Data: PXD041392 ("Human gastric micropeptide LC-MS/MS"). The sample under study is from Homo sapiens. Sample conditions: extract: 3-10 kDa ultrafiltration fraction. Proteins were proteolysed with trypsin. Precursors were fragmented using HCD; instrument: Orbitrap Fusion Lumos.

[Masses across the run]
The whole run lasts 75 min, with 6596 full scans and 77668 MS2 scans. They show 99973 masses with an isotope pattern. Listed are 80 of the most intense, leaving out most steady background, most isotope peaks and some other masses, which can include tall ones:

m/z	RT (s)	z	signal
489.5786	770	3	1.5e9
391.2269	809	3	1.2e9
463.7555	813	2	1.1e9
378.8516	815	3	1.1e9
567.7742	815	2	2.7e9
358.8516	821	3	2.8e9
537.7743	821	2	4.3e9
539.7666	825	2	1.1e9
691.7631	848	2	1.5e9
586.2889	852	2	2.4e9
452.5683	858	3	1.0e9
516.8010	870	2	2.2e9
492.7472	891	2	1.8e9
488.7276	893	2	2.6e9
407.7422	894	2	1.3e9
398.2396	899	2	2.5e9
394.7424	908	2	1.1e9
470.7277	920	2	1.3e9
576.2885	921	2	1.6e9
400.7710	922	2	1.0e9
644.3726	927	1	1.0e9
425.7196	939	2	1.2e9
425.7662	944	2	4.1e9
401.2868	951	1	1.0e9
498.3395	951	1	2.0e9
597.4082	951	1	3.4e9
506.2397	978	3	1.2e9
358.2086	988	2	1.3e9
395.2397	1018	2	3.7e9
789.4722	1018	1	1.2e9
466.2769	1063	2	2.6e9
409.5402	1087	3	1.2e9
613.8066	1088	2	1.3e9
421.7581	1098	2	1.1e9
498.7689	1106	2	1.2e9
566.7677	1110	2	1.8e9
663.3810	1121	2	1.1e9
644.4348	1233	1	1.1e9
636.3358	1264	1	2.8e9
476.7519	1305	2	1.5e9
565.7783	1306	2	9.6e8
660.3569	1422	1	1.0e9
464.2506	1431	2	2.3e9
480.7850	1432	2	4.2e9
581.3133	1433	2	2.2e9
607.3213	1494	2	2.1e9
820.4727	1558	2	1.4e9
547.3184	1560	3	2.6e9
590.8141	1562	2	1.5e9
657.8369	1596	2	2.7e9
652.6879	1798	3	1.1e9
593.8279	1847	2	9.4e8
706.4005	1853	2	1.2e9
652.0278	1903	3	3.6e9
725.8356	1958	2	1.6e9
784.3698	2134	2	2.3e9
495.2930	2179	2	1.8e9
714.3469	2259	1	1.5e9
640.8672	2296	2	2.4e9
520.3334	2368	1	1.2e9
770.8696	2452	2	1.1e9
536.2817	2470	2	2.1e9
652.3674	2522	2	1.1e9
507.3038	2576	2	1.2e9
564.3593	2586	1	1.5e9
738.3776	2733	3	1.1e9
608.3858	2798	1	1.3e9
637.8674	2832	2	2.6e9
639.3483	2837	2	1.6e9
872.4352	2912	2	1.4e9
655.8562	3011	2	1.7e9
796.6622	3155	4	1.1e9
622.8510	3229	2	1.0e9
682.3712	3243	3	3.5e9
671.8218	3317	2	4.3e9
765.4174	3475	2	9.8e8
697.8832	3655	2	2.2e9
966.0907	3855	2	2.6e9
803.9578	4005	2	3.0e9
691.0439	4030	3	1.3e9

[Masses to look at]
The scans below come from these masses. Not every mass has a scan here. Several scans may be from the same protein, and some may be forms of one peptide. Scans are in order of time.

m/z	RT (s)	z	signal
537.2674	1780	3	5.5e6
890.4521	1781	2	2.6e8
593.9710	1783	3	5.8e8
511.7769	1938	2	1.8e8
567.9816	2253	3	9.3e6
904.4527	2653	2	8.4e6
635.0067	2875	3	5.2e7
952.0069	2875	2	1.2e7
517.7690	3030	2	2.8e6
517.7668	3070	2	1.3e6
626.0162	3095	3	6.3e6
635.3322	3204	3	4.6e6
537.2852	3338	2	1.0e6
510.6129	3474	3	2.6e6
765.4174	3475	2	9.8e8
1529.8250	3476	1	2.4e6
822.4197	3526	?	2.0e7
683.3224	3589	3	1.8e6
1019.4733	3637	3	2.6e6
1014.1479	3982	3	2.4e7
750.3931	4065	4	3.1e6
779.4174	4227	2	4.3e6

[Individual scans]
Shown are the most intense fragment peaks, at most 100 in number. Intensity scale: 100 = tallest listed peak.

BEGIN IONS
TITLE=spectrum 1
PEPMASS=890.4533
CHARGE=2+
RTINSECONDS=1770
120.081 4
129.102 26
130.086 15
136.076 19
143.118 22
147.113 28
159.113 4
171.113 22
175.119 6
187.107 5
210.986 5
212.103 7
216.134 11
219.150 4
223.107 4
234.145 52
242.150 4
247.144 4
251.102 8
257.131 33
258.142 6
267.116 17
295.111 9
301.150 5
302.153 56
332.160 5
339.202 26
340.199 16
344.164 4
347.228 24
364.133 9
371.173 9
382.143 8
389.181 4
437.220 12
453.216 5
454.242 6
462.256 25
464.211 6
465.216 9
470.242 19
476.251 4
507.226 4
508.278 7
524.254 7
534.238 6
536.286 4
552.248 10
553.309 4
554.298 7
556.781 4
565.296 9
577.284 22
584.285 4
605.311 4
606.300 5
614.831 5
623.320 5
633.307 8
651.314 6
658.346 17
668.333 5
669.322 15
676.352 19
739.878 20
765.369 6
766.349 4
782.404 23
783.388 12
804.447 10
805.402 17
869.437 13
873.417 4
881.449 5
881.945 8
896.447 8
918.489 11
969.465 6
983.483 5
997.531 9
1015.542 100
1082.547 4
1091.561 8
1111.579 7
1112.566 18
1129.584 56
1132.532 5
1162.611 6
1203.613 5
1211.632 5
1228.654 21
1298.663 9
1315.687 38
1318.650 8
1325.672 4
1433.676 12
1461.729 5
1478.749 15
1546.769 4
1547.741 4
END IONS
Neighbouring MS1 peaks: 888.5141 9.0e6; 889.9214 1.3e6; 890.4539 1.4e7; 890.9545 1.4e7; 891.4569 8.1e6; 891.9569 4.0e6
Matched peaks:
ion	m/z
y1 +K	147.113
y2 +S	234.145
y3 +L	347.228
y4 +D	462.256
y5 +D	577.284
y6 +V	676.352
y7 +K	804.447
y8 +N	918.489
y9 +P	1015.542
y9 2+	508.278
y10 +N	1129.584
y10 2+	565.296
y11 +V	1228.654
y11 2+	614.831
y12 +S	1315.687
y12 2+	658.346
y13 +Y	1478.749
y13 2+	739.878
y14 2+ +M	805.402
b2 +GL	171.113
b3 +M	302.153
b4 +Y	465.216
b5 +S	552.248
b6 +V	651.314
b11	1203.613
b12 +D	1318.650
b13 +D	1433.676
b14 +L	1546.769
y1-H2O	129.102
y1-NH3	130.086
y2-H2O	216.134
y9-H2O	997.531
y10-H2O	1111.579
y10-NH3	1112.566
y10-NH3 2+	556.781
y11-NH3	1211.632
y12-NH3	1298.663
y13-NH3	1461.729
b5-H2O	534.238
b6-H2O	633.307
a2	143.118
a4	437.220
a5	524.254
a6	623.320
parent-H2O 2+	881.449
parent-NH3 2+	881.945
internal SV-CO	159.113
internal SV	187.107
internal NP	212.103
internal YS-CO	223.107
internal YS	251.102
internal MY-CO	267.116
internal MY	295.111
internal SVN	301.150
internal PNK	340.199
internal MYS-H2O	364.133
internal MYS	382.143
internal NPNK	454.242
internal YSVN	464.211
internal PNKVDD	669.322
imm. Y	136.076
Call: GLMYSVNPNKVDDLSK [confident]
Protein: Gastrokine-1 (GKN1, Q9NS71)

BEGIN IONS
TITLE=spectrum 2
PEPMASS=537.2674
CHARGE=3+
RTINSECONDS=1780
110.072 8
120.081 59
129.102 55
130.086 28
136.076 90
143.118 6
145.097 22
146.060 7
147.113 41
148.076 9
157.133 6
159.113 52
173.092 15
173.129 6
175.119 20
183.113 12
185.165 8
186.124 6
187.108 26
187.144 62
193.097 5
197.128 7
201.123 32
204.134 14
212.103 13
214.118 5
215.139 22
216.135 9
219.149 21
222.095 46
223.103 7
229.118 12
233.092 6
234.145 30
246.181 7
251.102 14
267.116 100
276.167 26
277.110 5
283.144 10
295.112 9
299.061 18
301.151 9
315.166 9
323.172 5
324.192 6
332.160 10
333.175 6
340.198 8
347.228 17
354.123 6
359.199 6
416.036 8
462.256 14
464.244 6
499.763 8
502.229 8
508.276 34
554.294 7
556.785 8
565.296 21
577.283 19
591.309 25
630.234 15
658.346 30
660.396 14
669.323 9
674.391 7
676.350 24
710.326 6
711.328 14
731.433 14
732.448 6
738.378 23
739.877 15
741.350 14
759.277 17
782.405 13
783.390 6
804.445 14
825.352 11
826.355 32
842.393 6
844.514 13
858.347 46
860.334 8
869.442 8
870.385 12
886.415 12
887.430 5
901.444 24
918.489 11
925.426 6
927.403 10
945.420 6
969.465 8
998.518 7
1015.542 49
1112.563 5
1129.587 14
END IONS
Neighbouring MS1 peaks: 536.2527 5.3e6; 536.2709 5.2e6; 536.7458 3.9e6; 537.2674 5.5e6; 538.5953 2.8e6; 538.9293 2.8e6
Compared with scan 1, this peptide measures about 170.11 Da lighter. Shared peaks include scan 1's y7, y8, y9, y9 2+, y10, y10 2+, y12 2+ and y13 2+. Shifted by that mass: scan 1's b4 to 295.112 (b2 here).
Matched peaks:
ion	m/z
y1 +K	147.113
y2 +S	234.145
y3 +L	347.228
y4 +D	462.256
y5 +D	577.283
y6 +V	676.350
y7 +K	804.445
y8 +N	918.489
y9 +P	1015.542
y9 2+	508.276
y10 +N	1129.587
y10 2+	565.296
y12 2+ +SV	658.346
y13 2+ +Y	739.877
b2 +MY	295.112
y1-H2O	129.102
y1-NH3	130.086
y2-H2O	216.135
y9-NH3	998.518
y9-NH3 2+	499.763
y10-NH3	1112.563
y10-NH3 2+	556.785
a2	267.116
internal SVN	301.151
internal PNK	340.198
internal PNKVD	554.294
internal PNKVDD	669.323
imm. Y	136.076
Call: MYSVNPNKVDDLSK [confident]
Protein: Gastrokine-1 (GKN1, Q9NS71)

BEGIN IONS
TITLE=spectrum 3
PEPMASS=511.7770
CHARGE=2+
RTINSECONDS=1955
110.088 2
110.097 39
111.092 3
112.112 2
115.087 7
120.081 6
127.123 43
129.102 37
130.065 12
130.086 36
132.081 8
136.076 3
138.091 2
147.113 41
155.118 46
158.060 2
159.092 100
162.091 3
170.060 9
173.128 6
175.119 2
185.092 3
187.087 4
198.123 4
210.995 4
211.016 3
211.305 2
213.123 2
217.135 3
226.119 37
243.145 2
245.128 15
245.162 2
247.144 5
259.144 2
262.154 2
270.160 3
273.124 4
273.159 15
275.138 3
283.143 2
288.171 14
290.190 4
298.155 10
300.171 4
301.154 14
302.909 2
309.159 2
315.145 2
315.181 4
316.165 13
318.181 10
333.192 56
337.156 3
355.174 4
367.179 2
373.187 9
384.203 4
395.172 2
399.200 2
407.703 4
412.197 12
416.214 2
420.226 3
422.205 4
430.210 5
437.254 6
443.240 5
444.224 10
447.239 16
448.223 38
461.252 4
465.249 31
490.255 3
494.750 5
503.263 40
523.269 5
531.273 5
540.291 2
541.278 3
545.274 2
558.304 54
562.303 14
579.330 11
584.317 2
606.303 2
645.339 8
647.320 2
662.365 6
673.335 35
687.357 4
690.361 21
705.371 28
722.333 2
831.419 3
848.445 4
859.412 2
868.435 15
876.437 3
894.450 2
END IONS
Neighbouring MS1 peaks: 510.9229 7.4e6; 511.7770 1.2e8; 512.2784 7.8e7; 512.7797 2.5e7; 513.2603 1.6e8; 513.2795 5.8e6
Matched peaks:
ion	m/z
y1 +R	175.119
y2 +S	262.154
y3 +A	333.192
b2 +ML	245.128
b3 +A	316.165
b4 +N	430.210
b6 +FL	690.361
b8 +AS	848.445
y3-H2O	315.181
y8-H2O 2+	437.254
b3-H2O	298.155
b4-H2O	412.197
b6-NH3	673.335
b8-NH3	831.419
a2	217.135
a3	288.171
a6	662.365
parent-NH3 2+	503.263
imm. F	120.081
Call: MLANFLASR [probable]
Protein: Olfactory receptor 5AS1 (OR5AS1, Q8N127)

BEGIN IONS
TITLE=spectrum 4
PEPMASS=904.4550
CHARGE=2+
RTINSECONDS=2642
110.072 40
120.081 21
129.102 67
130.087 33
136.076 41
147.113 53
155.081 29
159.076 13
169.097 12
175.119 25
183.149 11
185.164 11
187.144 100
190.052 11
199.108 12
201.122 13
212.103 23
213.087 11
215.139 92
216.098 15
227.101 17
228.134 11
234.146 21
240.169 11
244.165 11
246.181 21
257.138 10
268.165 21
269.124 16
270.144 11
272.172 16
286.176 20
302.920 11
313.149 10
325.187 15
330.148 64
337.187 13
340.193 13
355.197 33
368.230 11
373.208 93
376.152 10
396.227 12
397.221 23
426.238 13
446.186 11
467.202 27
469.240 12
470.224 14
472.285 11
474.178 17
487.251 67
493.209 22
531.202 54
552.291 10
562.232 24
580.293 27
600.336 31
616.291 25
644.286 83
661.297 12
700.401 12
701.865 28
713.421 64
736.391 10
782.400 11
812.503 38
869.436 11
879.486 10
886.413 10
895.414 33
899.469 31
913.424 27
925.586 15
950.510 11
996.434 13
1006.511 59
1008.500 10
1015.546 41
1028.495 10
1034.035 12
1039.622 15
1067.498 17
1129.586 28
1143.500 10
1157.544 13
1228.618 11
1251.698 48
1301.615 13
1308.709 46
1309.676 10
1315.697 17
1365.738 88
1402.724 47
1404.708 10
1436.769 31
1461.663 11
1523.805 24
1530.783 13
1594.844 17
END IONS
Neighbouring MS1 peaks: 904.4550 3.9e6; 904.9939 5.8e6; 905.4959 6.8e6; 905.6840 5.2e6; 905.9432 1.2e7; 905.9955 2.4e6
Compared with scan 1, the neutral mass is about 28.00 Da heavier. Recurring here: scan 1's y1, y2, y9, y10 and y12. Moved by the same mass: that scan's b3 to 330.148, b4 to 493.209, b13 to 1461.663.
Matched peaks:
ion	m/z
y1 +K	147.113
y2 +S	234.146
y9	1015.546
y10 +N	1129.586
y12 +SV	1315.697
b2 +[+27.9949]-GL	199.108
b3 +M	330.148
b4 +Y	493.209
b13	1461.663
y1-H2O	129.102
y1-NH3	130.087
b5-H2O	562.232
b6-H2O	661.297
imm. Y	136.076
Call: [+27.9949]-GLMYSVNPNKVDDLSK [probable]
Protein: Gastrokine-1 (GKN1, Q9NS71)

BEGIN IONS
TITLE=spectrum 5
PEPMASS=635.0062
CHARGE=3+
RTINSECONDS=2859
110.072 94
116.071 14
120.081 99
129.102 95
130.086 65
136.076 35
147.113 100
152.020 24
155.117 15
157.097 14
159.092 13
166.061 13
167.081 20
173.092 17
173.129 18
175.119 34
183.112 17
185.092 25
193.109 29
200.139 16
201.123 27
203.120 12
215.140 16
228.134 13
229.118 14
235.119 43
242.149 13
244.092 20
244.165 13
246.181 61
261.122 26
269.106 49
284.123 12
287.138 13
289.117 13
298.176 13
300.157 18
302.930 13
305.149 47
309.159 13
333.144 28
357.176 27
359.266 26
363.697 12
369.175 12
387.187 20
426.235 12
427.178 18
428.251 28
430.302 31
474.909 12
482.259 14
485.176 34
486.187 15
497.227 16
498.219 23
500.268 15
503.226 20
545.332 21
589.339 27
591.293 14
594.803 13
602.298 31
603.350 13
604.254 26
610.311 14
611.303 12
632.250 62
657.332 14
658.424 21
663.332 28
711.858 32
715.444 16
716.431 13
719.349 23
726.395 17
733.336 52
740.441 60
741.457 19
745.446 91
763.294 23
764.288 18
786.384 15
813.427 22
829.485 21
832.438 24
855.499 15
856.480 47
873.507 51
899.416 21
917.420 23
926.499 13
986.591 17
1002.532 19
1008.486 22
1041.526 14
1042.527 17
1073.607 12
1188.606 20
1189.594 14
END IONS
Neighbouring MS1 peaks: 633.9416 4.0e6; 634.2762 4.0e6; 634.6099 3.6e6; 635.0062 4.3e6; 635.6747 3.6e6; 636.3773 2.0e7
Matched peaks:
ion	m/z
y1 +K	147.113
y2 +V	246.181
y3 +L	359.266
y4 +A	430.302
y5 +D	545.332
y7 +SL	745.446
y8 +Q	873.507
y9 +I	986.591
y10 +S	1073.607
b4	503.226
b5 +V	602.298
b6 +M	733.336
b8 +PS	917.420
y1-H2O	129.102
y1-NH3	130.086
y8-H2O	855.499
y8-NH3	856.480
y8-H2O 2+	428.251
b8-H2O	899.416
internal PSI	298.176
internal LDA	300.157
internal SLDA	387.187
internal PSIQ	426.235
Call: MNKEVMPSIQSLDALVK [confident]
Protein: Gastrokine-1 (GKN1, Q9NS71)

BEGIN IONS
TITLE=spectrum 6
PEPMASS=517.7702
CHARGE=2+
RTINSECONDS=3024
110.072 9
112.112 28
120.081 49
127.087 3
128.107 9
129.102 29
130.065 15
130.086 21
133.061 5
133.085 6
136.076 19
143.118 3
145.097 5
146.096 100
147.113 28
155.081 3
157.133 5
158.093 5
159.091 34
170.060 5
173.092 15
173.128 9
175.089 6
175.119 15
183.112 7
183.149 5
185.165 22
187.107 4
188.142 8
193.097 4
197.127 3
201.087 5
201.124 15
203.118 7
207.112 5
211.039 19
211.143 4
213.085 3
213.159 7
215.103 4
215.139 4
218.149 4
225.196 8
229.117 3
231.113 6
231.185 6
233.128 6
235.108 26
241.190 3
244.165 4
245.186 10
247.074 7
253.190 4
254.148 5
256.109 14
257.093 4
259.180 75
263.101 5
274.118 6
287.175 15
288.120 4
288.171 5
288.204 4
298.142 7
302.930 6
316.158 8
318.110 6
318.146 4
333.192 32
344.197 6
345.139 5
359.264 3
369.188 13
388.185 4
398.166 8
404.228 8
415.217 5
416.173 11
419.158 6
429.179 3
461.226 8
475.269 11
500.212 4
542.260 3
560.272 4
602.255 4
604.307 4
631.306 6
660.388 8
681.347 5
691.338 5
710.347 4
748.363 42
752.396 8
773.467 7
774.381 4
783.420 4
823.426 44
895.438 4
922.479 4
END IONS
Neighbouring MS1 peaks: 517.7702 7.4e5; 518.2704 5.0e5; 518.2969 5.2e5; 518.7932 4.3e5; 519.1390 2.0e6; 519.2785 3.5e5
Matched peaks:
ion	m/z
y1 +K	147.113
y2 +W	333.192
y3 +A	404.228
y4 +A	475.269
y5 +E	604.307
y6 +S	691.338
y7 +G	748.363
y8 +F	895.438
b2 +[+26.0157]-IF	287.175
b3 +G	344.197
b5 +SE	560.272
b6 +A	631.306
y1-H2O	129.102
y1-NH3	130.086
b5-H2O	542.260
a1	112.112
a2	259.180
internal SEA	288.120
internal GSEA	345.139
imm. F	120.081
imm. W	159.091
Call: [+26.0157]-IFGSEAAWK [probable]
Protein: Very long-chain specific acyl-CoA dehydrogenase, mitochondrial (ACADVL, P49748)

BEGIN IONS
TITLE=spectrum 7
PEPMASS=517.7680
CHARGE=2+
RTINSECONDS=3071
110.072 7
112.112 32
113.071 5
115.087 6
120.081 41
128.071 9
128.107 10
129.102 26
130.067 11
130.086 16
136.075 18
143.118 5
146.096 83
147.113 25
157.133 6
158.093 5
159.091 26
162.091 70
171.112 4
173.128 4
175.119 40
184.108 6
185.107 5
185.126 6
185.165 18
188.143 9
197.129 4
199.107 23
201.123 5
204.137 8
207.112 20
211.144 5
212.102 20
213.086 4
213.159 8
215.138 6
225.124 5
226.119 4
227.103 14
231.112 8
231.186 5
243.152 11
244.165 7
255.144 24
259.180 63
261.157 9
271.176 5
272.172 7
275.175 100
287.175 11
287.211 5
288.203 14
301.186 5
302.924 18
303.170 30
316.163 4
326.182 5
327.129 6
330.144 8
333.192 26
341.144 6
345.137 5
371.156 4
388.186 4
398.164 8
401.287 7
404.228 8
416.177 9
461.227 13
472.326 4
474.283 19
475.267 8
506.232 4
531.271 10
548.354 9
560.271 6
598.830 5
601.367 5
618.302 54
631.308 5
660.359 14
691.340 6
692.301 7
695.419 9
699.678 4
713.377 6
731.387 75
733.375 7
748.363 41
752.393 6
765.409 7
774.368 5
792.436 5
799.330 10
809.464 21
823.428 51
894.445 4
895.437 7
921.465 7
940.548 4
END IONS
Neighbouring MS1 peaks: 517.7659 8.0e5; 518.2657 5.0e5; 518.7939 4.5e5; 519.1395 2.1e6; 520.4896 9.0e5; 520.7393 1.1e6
The same precursor as scan 6. Shared peaks include scan 6's b6, y1, y2, y3, y4, y6, y7 and y8.
Matched peaks:
ion	m/z
y1 +K	147.113
y2 +W	333.192
y3 +A	404.228
y4 +A	475.267
y6 +SE	691.340
y7 +G	748.363
y8 +F	895.437
b2 +[+26.0157]-IF	287.175
b5 +GSE	560.271
b6 +A	631.308
y1-H2O	129.102
y1-NH3	130.086
y2-NH3	316.163
a1	112.112
a2	259.180
internal GSEA	345.137
imm. F	120.081
imm. W	159.091
Call: [+26.0157]-IFGSEAAWK [likely]
Protein: Very long-chain specific acyl-CoA dehydrogenase, mitochondrial (ACADVL, P49748), if the peptide is right

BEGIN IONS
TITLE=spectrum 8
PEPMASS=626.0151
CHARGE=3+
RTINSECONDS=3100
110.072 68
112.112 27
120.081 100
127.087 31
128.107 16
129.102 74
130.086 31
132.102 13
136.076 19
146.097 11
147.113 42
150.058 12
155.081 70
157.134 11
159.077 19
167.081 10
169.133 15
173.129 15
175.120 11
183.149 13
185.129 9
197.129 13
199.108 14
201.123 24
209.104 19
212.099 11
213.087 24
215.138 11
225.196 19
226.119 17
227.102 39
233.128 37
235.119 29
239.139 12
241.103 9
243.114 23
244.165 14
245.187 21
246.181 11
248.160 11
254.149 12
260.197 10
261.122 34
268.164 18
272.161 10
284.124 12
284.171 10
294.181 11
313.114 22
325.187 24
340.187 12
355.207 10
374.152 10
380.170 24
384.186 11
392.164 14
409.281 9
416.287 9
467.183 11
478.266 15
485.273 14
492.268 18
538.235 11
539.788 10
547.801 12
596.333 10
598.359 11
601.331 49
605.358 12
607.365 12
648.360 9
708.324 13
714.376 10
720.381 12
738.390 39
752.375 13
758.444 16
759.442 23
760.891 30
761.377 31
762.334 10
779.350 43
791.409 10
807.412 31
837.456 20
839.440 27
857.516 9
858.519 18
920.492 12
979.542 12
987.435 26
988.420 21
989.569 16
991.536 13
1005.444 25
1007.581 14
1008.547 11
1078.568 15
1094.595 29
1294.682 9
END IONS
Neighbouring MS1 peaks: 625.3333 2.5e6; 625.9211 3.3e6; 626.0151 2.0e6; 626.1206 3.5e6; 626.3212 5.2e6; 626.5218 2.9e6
Matched peaks:
ion	m/z
y1 +R	175.120
y5	601.331
y6 +H	738.390
y7 +V	837.456
y10 +SGL	1094.595
y10 2+	547.801
b2 +[+26.0157]-AG	155.081
b3 +L	268.164
b4 +G	325.187
y6-H2O	720.381
a2	127.087
internal PEL	340.187
imm. H	110.072
Call: [+26.0157]-AGLGSGLSLSGLVHPELSR [probable]
Protein: Very long-chain specific acyl-CoA dehydrogenase, mitochondrial (ACADVL, P49748)

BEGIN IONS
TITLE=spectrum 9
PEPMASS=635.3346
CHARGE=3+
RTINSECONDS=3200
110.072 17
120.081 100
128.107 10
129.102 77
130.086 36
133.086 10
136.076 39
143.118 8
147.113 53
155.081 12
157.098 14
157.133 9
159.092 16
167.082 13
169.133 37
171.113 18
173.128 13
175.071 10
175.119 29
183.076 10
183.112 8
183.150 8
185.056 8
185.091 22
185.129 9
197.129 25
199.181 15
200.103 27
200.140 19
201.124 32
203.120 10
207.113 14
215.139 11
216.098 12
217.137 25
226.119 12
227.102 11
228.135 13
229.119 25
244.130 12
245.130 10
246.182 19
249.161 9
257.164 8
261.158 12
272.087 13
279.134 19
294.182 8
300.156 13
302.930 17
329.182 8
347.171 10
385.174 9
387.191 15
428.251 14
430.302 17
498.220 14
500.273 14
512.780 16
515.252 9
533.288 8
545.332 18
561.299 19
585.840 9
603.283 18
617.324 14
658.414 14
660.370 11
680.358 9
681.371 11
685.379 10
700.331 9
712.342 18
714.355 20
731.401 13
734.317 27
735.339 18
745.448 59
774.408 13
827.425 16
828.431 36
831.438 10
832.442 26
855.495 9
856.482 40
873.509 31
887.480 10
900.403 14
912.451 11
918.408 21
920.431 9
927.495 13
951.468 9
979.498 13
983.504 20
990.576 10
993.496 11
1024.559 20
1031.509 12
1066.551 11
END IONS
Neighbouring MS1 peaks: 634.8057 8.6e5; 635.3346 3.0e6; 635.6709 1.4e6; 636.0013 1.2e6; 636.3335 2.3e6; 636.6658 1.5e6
Compared with scan 5, the neutral mass is about 0.99 Da heavier. The peaks in common include that scan's y1, y2, y4, y5, y7 and y8. Moved by the same mass: scan 5's b5 to 603.283, b6 to 734.317, b8 to 918.408.
Matched peaks:
ion	m/z
y1 +K	147.113
y2 +V	246.182
y4 +AL	430.302
y5 +D	545.332
y6 +L	658.414
y7 +S	745.448
y8 +Q	873.509
y11 2+ +PSI	585.840
b5	603.283
b6 +M	734.317
b8 +PS	918.408
y1-H2O	129.102
y1-NH3	130.086
y8-H2O	855.495
y8-NH3	856.482
y8-H2O 2+	428.251
b8-H2O	900.403
a3	347.171
internal LDA	300.156
internal SIQ	329.182
internal SLDA	387.191
Call: MN[+0.9840]KEVMPSIQSLDALVK [probable]
Protein: Gastrokine-1 (GKN1, Q9NS71)

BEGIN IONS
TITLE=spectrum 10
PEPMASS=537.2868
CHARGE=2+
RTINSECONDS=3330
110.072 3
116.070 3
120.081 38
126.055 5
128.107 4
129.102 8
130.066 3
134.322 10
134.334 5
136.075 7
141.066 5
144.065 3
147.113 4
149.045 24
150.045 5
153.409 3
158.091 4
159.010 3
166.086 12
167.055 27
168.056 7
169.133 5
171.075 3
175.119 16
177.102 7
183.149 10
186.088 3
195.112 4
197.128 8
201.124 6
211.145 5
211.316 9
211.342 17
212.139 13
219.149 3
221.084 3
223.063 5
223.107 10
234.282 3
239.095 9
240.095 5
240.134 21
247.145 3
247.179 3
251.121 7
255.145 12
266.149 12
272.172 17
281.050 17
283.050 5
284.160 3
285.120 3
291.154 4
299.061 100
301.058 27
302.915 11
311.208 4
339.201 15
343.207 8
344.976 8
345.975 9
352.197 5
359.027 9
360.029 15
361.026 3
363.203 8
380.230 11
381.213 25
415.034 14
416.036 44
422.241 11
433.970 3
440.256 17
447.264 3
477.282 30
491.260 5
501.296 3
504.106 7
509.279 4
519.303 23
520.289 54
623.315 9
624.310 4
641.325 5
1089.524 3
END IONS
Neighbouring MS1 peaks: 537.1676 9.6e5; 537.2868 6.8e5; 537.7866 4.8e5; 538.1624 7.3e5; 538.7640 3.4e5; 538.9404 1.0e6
Matched peaks:
ion	m/z
y1 +F	166.086
y2 +G	223.107
b2 +[+26.0157]-GG	141.066
b3 +V	240.134
b4 +V	339.201
b7 +TSN	641.325
b5-H2O	422.241
b7-H2O	623.315
a3	212.139
a4	311.208
imm. F	120.081
Call: [+26.0157]-GGVVTSNPLGF [likely]
Protein: Very long-chain specific acyl-CoA dehydrogenase, mitochondrial (ACADVL, P49748), if the peptide is right

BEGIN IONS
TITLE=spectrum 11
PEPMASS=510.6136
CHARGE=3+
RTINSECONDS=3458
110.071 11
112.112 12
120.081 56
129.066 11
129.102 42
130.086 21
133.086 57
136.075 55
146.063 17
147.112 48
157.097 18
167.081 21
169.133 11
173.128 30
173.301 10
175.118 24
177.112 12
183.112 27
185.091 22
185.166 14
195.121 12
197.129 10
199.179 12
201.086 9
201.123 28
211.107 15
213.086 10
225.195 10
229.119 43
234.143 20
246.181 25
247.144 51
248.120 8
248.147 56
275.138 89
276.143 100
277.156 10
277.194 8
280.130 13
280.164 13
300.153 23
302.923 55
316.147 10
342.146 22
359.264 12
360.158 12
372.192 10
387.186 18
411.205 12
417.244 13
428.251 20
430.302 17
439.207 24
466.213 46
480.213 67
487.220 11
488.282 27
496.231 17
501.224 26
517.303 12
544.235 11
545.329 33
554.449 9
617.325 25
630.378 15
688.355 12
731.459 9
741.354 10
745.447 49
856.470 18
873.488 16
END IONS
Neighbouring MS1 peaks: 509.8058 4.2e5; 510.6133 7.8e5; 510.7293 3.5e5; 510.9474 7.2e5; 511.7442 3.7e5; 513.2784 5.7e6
Compared with scan 5, the neutral mass is about 373.18 Da lighter. Shared peaks include scan 5's y1, y2, y3, y4, y5 and y7. Moved by the same mass: scan 5's b5 to 229.119 (b2 here), b6 to 360.158 (b3 here).
Matched peaks:
ion	m/z
y1 +K	147.112
y2 +V	246.181
y3 +L	359.264
y4 +A	430.302
y5 +D	545.329
y7 +SL	745.447
b2 +EV	229.119
b3 +M	360.158
y1-H2O	129.102
y1-NH3	130.086
y8-NH3	856.470
y8-H2O 2+	428.251
b2-H2O	211.107
b3-H2O	342.146
a2	201.123
internal LDA	300.153
internal SLDA	387.186
Call: EVMPSIQSLDALVK [confident]
Protein: Gastrokine-1 (GKN1, Q9NS71)

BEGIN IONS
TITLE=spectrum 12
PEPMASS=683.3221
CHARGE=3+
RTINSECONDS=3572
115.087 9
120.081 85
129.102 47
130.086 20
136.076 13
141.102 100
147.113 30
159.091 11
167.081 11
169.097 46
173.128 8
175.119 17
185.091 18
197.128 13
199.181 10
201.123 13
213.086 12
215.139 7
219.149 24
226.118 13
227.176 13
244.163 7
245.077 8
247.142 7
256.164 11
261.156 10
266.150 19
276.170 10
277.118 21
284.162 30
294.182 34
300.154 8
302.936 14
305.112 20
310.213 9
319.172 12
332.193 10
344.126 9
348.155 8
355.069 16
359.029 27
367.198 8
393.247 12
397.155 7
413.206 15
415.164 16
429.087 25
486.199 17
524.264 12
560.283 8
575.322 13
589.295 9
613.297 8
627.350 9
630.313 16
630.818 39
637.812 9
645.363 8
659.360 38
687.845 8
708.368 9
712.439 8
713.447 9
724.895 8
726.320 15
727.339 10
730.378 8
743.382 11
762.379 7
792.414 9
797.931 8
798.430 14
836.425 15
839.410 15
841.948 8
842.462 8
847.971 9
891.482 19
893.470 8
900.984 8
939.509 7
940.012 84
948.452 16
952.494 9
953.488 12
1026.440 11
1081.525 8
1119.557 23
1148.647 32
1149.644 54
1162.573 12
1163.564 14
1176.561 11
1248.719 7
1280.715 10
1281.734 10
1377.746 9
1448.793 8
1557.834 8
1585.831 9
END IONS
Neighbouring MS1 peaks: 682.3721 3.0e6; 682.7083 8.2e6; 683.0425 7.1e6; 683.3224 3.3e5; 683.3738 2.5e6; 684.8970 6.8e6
Matched peaks:
ion	m/z
y1 +R	175.119
y5	708.368
y6 +Q	836.425
y8 +PW	1119.557
y8 2+	560.283
b2 +[+26.0157]-EG	213.086
b3 +M	344.126
b4 +A	415.164
b5 +A	486.199
b7 +LQ	727.339
b4-H2O	397.155
a2	185.091
imm. Y	136.076
imm. W	159.091
Call: [+26.0157]-EGMAALQSDPWQQELYR [possible]
Protein: Very long-chain specific acyl-CoA dehydrogenase, mitochondrial (ACADVL, P49748), if the peptide is right

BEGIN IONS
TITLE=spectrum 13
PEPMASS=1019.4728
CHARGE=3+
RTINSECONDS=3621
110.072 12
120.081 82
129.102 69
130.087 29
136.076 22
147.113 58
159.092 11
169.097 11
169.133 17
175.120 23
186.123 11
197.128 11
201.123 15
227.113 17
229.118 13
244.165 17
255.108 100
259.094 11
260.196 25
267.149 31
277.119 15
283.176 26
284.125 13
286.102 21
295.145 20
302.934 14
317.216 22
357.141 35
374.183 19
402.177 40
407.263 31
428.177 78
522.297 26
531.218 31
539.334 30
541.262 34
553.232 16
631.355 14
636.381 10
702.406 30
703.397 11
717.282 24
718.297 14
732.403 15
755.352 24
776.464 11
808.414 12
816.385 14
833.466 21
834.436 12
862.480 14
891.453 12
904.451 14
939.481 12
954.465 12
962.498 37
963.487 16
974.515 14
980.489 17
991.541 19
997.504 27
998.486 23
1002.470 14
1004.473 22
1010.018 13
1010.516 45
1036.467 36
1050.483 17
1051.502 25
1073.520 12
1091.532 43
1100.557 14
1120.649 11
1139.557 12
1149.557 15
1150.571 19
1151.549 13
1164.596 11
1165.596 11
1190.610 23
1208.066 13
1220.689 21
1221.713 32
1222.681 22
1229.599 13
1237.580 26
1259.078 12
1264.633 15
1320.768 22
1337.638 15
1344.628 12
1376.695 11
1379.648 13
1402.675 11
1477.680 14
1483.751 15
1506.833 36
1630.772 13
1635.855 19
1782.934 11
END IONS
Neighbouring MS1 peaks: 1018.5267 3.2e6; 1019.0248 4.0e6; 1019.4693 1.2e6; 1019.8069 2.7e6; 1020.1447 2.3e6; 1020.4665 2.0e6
Matched peaks:
ion	m/z
y1 +K	147.113
y2 +L	260.196
y3 +G	317.216
y5 +WQ	631.355
y6 +T	732.403
y7 +T	833.466
y8 +E	962.498
y9 +E	1091.532
y10 +V	1190.610
y11 +M[+15.9949]	1337.638
y17 2+	1004.473
b2 +FF	295.145
b4 +EE	553.232
b13	1477.680
y1-H2O	129.102
y1-NH3	130.087
y9-H2O	1073.520
y12-CH4SO	1402.675
a2	267.149
internal DPA	284.125
imm. F	120.081
imm. W	159.092
Call: FFEEVNDPAKNDALEM[+15.9949]VEETTWQGLK [confident]
Protein: Very long-chain specific acyl-CoA dehydrogenase, mitochondrial (ACADVL, P49748)

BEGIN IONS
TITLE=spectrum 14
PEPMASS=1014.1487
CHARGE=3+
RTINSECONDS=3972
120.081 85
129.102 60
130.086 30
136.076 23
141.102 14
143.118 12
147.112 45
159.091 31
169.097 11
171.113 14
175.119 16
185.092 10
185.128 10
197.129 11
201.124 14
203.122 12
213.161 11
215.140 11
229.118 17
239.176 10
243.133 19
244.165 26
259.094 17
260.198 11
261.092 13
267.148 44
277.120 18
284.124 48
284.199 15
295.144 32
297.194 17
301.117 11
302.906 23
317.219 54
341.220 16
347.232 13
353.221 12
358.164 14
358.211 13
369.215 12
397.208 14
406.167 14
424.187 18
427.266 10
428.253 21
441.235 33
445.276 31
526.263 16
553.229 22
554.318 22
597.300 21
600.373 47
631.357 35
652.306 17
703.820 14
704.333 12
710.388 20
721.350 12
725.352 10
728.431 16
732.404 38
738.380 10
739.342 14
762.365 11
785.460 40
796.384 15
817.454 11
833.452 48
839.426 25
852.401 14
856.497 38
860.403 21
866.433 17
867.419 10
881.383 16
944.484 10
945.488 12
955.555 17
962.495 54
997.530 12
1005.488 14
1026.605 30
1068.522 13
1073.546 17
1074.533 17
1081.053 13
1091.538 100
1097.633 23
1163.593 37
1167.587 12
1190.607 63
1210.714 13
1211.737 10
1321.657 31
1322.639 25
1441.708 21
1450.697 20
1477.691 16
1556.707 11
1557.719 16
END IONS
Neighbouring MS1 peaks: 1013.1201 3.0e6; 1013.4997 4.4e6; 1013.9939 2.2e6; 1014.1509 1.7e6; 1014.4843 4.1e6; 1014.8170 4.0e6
Compared with scan 13, this peptide measures about 15.97 Da lighter. Recurring here: that scan's y2, y3, y5, y6, y7, y8, y9 and y10. Shifted by that mass: scan 13's y11 to 1321.657.
Matched peaks:
ion	m/z
y1 +K	147.112
y2 +L	260.198
y3 +G	317.219
y4 +Q	445.276
y5 +W	631.357
y6 +T	732.404
y7 +T	833.452
y8 +E	962.495
y9 +E	1091.538
y10 +V	1190.607
y11 +M	1321.657
y12 +E	1450.697
b2 +FF	295.144
b3 +E	424.187
b4 +E	553.229
b5 +V	652.306
b12 2+	703.820
b13 2+ +A	739.342
b15 2+ +LE	860.403
y1-H2O	129.102
y1-NH3	130.086
y4-H2O	427.266
y4-NH3	428.253
y8-H2O	944.484
a2	267.148
internal PA-CO	141.102
internal GL-CO	143.118
internal PA	169.097
internal GL	171.113
internal AL	185.128
internal EV-CO	201.124
internal LE-CO	215.140
internal EV	229.118
internal LE	243.133
internal EE	259.094
internal EM	261.092
internal FE	277.120
internal DPA	284.124
internal PAK	297.194
internal NDA	301.117
internal EEV	358.164
internal PAKND	526.263
internal PAKNDA	597.300
imm. F	120.081
imm. W	159.091
y8-H2O M+1	945.488
Call: FFEEVNDPAKNDALEMVEETTWQGLK [confident]
Protein: Very long-chain specific acyl-CoA dehydrogenase, mitochondrial (ACADVL, P49748)
Likely also present: LVQIEYALAAVAGGAPSVGIK [z=2] - b2 213.161, b3 341.220, y6 600.373, y8 728.431, y11 955.555, y13 1097.633, y14 1210.714

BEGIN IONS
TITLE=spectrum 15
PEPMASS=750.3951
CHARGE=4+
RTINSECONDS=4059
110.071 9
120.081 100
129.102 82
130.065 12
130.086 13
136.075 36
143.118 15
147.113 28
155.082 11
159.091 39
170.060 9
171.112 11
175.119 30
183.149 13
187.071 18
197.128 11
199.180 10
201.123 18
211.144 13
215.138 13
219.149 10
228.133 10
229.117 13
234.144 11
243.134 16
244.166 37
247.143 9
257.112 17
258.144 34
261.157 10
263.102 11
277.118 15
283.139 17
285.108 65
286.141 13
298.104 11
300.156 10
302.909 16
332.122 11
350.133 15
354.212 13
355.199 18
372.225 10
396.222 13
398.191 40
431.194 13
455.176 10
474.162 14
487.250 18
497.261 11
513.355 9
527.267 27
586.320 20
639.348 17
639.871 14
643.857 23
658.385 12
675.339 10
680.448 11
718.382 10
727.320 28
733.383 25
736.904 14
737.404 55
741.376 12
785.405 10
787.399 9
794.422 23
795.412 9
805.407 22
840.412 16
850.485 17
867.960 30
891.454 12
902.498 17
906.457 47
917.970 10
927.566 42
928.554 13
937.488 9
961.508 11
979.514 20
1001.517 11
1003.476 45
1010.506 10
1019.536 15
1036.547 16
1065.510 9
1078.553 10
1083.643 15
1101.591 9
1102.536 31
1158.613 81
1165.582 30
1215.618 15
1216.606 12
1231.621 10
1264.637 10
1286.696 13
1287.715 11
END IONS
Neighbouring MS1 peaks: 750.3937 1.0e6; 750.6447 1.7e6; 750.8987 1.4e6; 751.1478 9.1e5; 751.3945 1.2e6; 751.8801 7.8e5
Matched peaks:
ion	m/z
y1 +K	147.113
y2 +P	244.166
y3 +Q	372.225
y4 +D	487.250
y5 +V	586.320
y6 +F	733.383
y8 +SA	891.454
y11 +PGL	1158.613
y12 +K	1286.696
y12 2+	643.857
y14 2+ +SV	736.904
y15 2+ +D	794.422
y16 2+ +F	867.960
y19 2+ +GEV	1010.506
b5	527.267
b7 +PI	737.404
b8 +L	850.485
b9 +E	979.514
b10 +G	1036.547
b11 +E	1165.582
b12 +V	1264.637
y1-H2O	129.102
y1-NH3	130.086
y3-H2O	354.212
y3-NH3	355.199
y7-NH3	787.399
y15-H2O 2+	785.405
y19-H2O 2+	1001.517
b9-H2O	961.508
b10-NH3	1019.536
internal GLS	258.144
internal PGQ	283.139
internal GEV	286.141
internal LEG	300.156
internal FDS-H2O	332.122
internal FDS	350.133
internal PGQL	396.222
imm. F	120.081
Call: MPGQLPILEGEVFDSVKPGLSAFVDQPK [confident]
Protein: Nucleoside diphosphate phosphatase ENTPD5 (ENTPD5, O75356)

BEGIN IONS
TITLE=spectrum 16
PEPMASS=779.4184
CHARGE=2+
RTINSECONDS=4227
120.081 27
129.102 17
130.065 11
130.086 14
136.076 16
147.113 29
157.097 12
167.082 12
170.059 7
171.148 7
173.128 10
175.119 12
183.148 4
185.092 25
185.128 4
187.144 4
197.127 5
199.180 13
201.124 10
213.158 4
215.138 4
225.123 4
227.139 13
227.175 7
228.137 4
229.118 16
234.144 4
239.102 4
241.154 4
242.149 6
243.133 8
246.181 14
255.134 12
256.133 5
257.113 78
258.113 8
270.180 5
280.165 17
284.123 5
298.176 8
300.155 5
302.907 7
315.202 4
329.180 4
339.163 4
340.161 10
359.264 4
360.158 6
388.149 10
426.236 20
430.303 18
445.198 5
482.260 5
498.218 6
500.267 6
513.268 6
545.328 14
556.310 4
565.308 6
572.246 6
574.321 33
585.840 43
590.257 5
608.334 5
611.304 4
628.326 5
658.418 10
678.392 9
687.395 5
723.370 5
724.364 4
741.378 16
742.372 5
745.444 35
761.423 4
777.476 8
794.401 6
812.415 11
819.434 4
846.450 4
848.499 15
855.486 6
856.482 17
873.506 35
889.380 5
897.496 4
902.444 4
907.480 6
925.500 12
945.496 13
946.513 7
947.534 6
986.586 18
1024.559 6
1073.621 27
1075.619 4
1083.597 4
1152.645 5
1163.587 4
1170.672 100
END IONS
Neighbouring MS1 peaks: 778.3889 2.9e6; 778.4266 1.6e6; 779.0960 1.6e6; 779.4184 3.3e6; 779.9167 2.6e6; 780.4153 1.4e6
Against scan 11, this peptide measures about 28.00 Da heavier. Recurring here: that scan's y1, y2, y3, y4, y5 and y7.
Matched peaks:
ion	m/z
y1 +K	147.113
y2 +V	246.181
y3 +L	359.264
y4 +A	430.303
y5 +D	545.328
y6 +L	658.418
y7 +S	745.444
y8 +Q	873.506
y9 +I	986.586
y10 +S	1073.621
y11 +P	1170.672
y11 2+	585.840
b2 +[+27.9949]-EV	257.113
b3 +M	388.149
y1-H2O	129.102
y1-NH3	130.086
y8-H2O	855.486
y8-NH3	856.482
b2-H2O	239.102
a2	229.118
a3	360.158
internal PS-CO	157.097
internal PS-H2O	167.082
internal SI-CO	173.128
internal PS	185.092
internal AL	185.128
internal SI	201.124
internal LV	213.158
internal IQ	242.149
internal PSI-H2O	280.165
internal PSI	298.176
internal LDA	300.155
internal SIQ	329.180
internal PSIQ	426.236
internal PSIQS	513.268
Call: [+27.9949]-EVMPSIQSLDALVK [probable]
Protein: Gastrokine-1 (GKN1, Q9NS71)

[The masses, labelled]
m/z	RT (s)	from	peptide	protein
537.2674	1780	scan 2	MYSVNPNKVDDLSK	GKN1
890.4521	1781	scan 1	GLMYSVNPNKVDDLSK	GKN1
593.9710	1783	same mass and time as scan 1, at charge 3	GLMYSVNPNKVDDLSK	GKN1
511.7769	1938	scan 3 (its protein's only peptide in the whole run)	MLANFLASR	OR5AS1 (rests on one peptide)
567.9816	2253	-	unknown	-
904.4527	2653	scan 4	[+27.9949]-GLMYSVNPNKVDDLSK	GKN1
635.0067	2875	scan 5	MNKEVMPSIQSLDALVK	GKN1
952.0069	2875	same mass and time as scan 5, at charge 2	MNKEVMPSIQSLDALVK	GKN1
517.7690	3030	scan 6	[+26.0157]-IFGSEAAWK	ACADVL
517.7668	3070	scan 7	[+26.0157]-IFGSEAAWK (uncertain)	ACADVL, if the peptide is right
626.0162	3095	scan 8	[+26.0157]-AGLGSGLSLSGLVHPELSR	ACADVL
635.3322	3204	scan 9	MN[+0.9840]KEVMPSIQSLDALVK	GKN1
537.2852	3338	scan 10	[+26.0157]-GGVVTSNPLGF (uncertain)	ACADVL, if the peptide is right
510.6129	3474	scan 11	EVMPSIQSLDALVK	GKN1
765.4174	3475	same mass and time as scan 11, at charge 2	EVMPSIQSLDALVK	GKN1
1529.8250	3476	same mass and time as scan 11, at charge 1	EVMPSIQSLDALVK	GKN1
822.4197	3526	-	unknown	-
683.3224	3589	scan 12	[+26.0157]-EGMAALQSDPWQQELYR (only a guess)	ACADVL, if the peptide is right
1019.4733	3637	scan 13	FFEEVNDPAKNDALEM[+15.9949]VEETTWQGLK	ACADVL
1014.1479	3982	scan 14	FFEEVNDPAKNDALEMVEETTWQGLK	ACADVL
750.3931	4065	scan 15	MPGQLPILEGEVFDSVKPGLSAFVDQPK	ENTPD5
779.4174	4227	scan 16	[+27.9949]-EVMPSIQSLDALVK	GKN1

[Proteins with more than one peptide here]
- Scans 1, 2, 4, 5, 9, 11 and 16: 4 peptides of Gastrokine-1 (GKN1, Q9NS71). These scans cover residues 86-102 and 118-133 of its 185 residues.
- Scans 6, 8, 13 and 14: 3 peptides of Very long-chain specific acyl-CoA dehydrogenase, mitochondrial (ACADVL, P49748). These scans cover residues 112-137, 420-428 and 513-531 of its 655 residues. Scans 7, 10 and 12 may belong here too.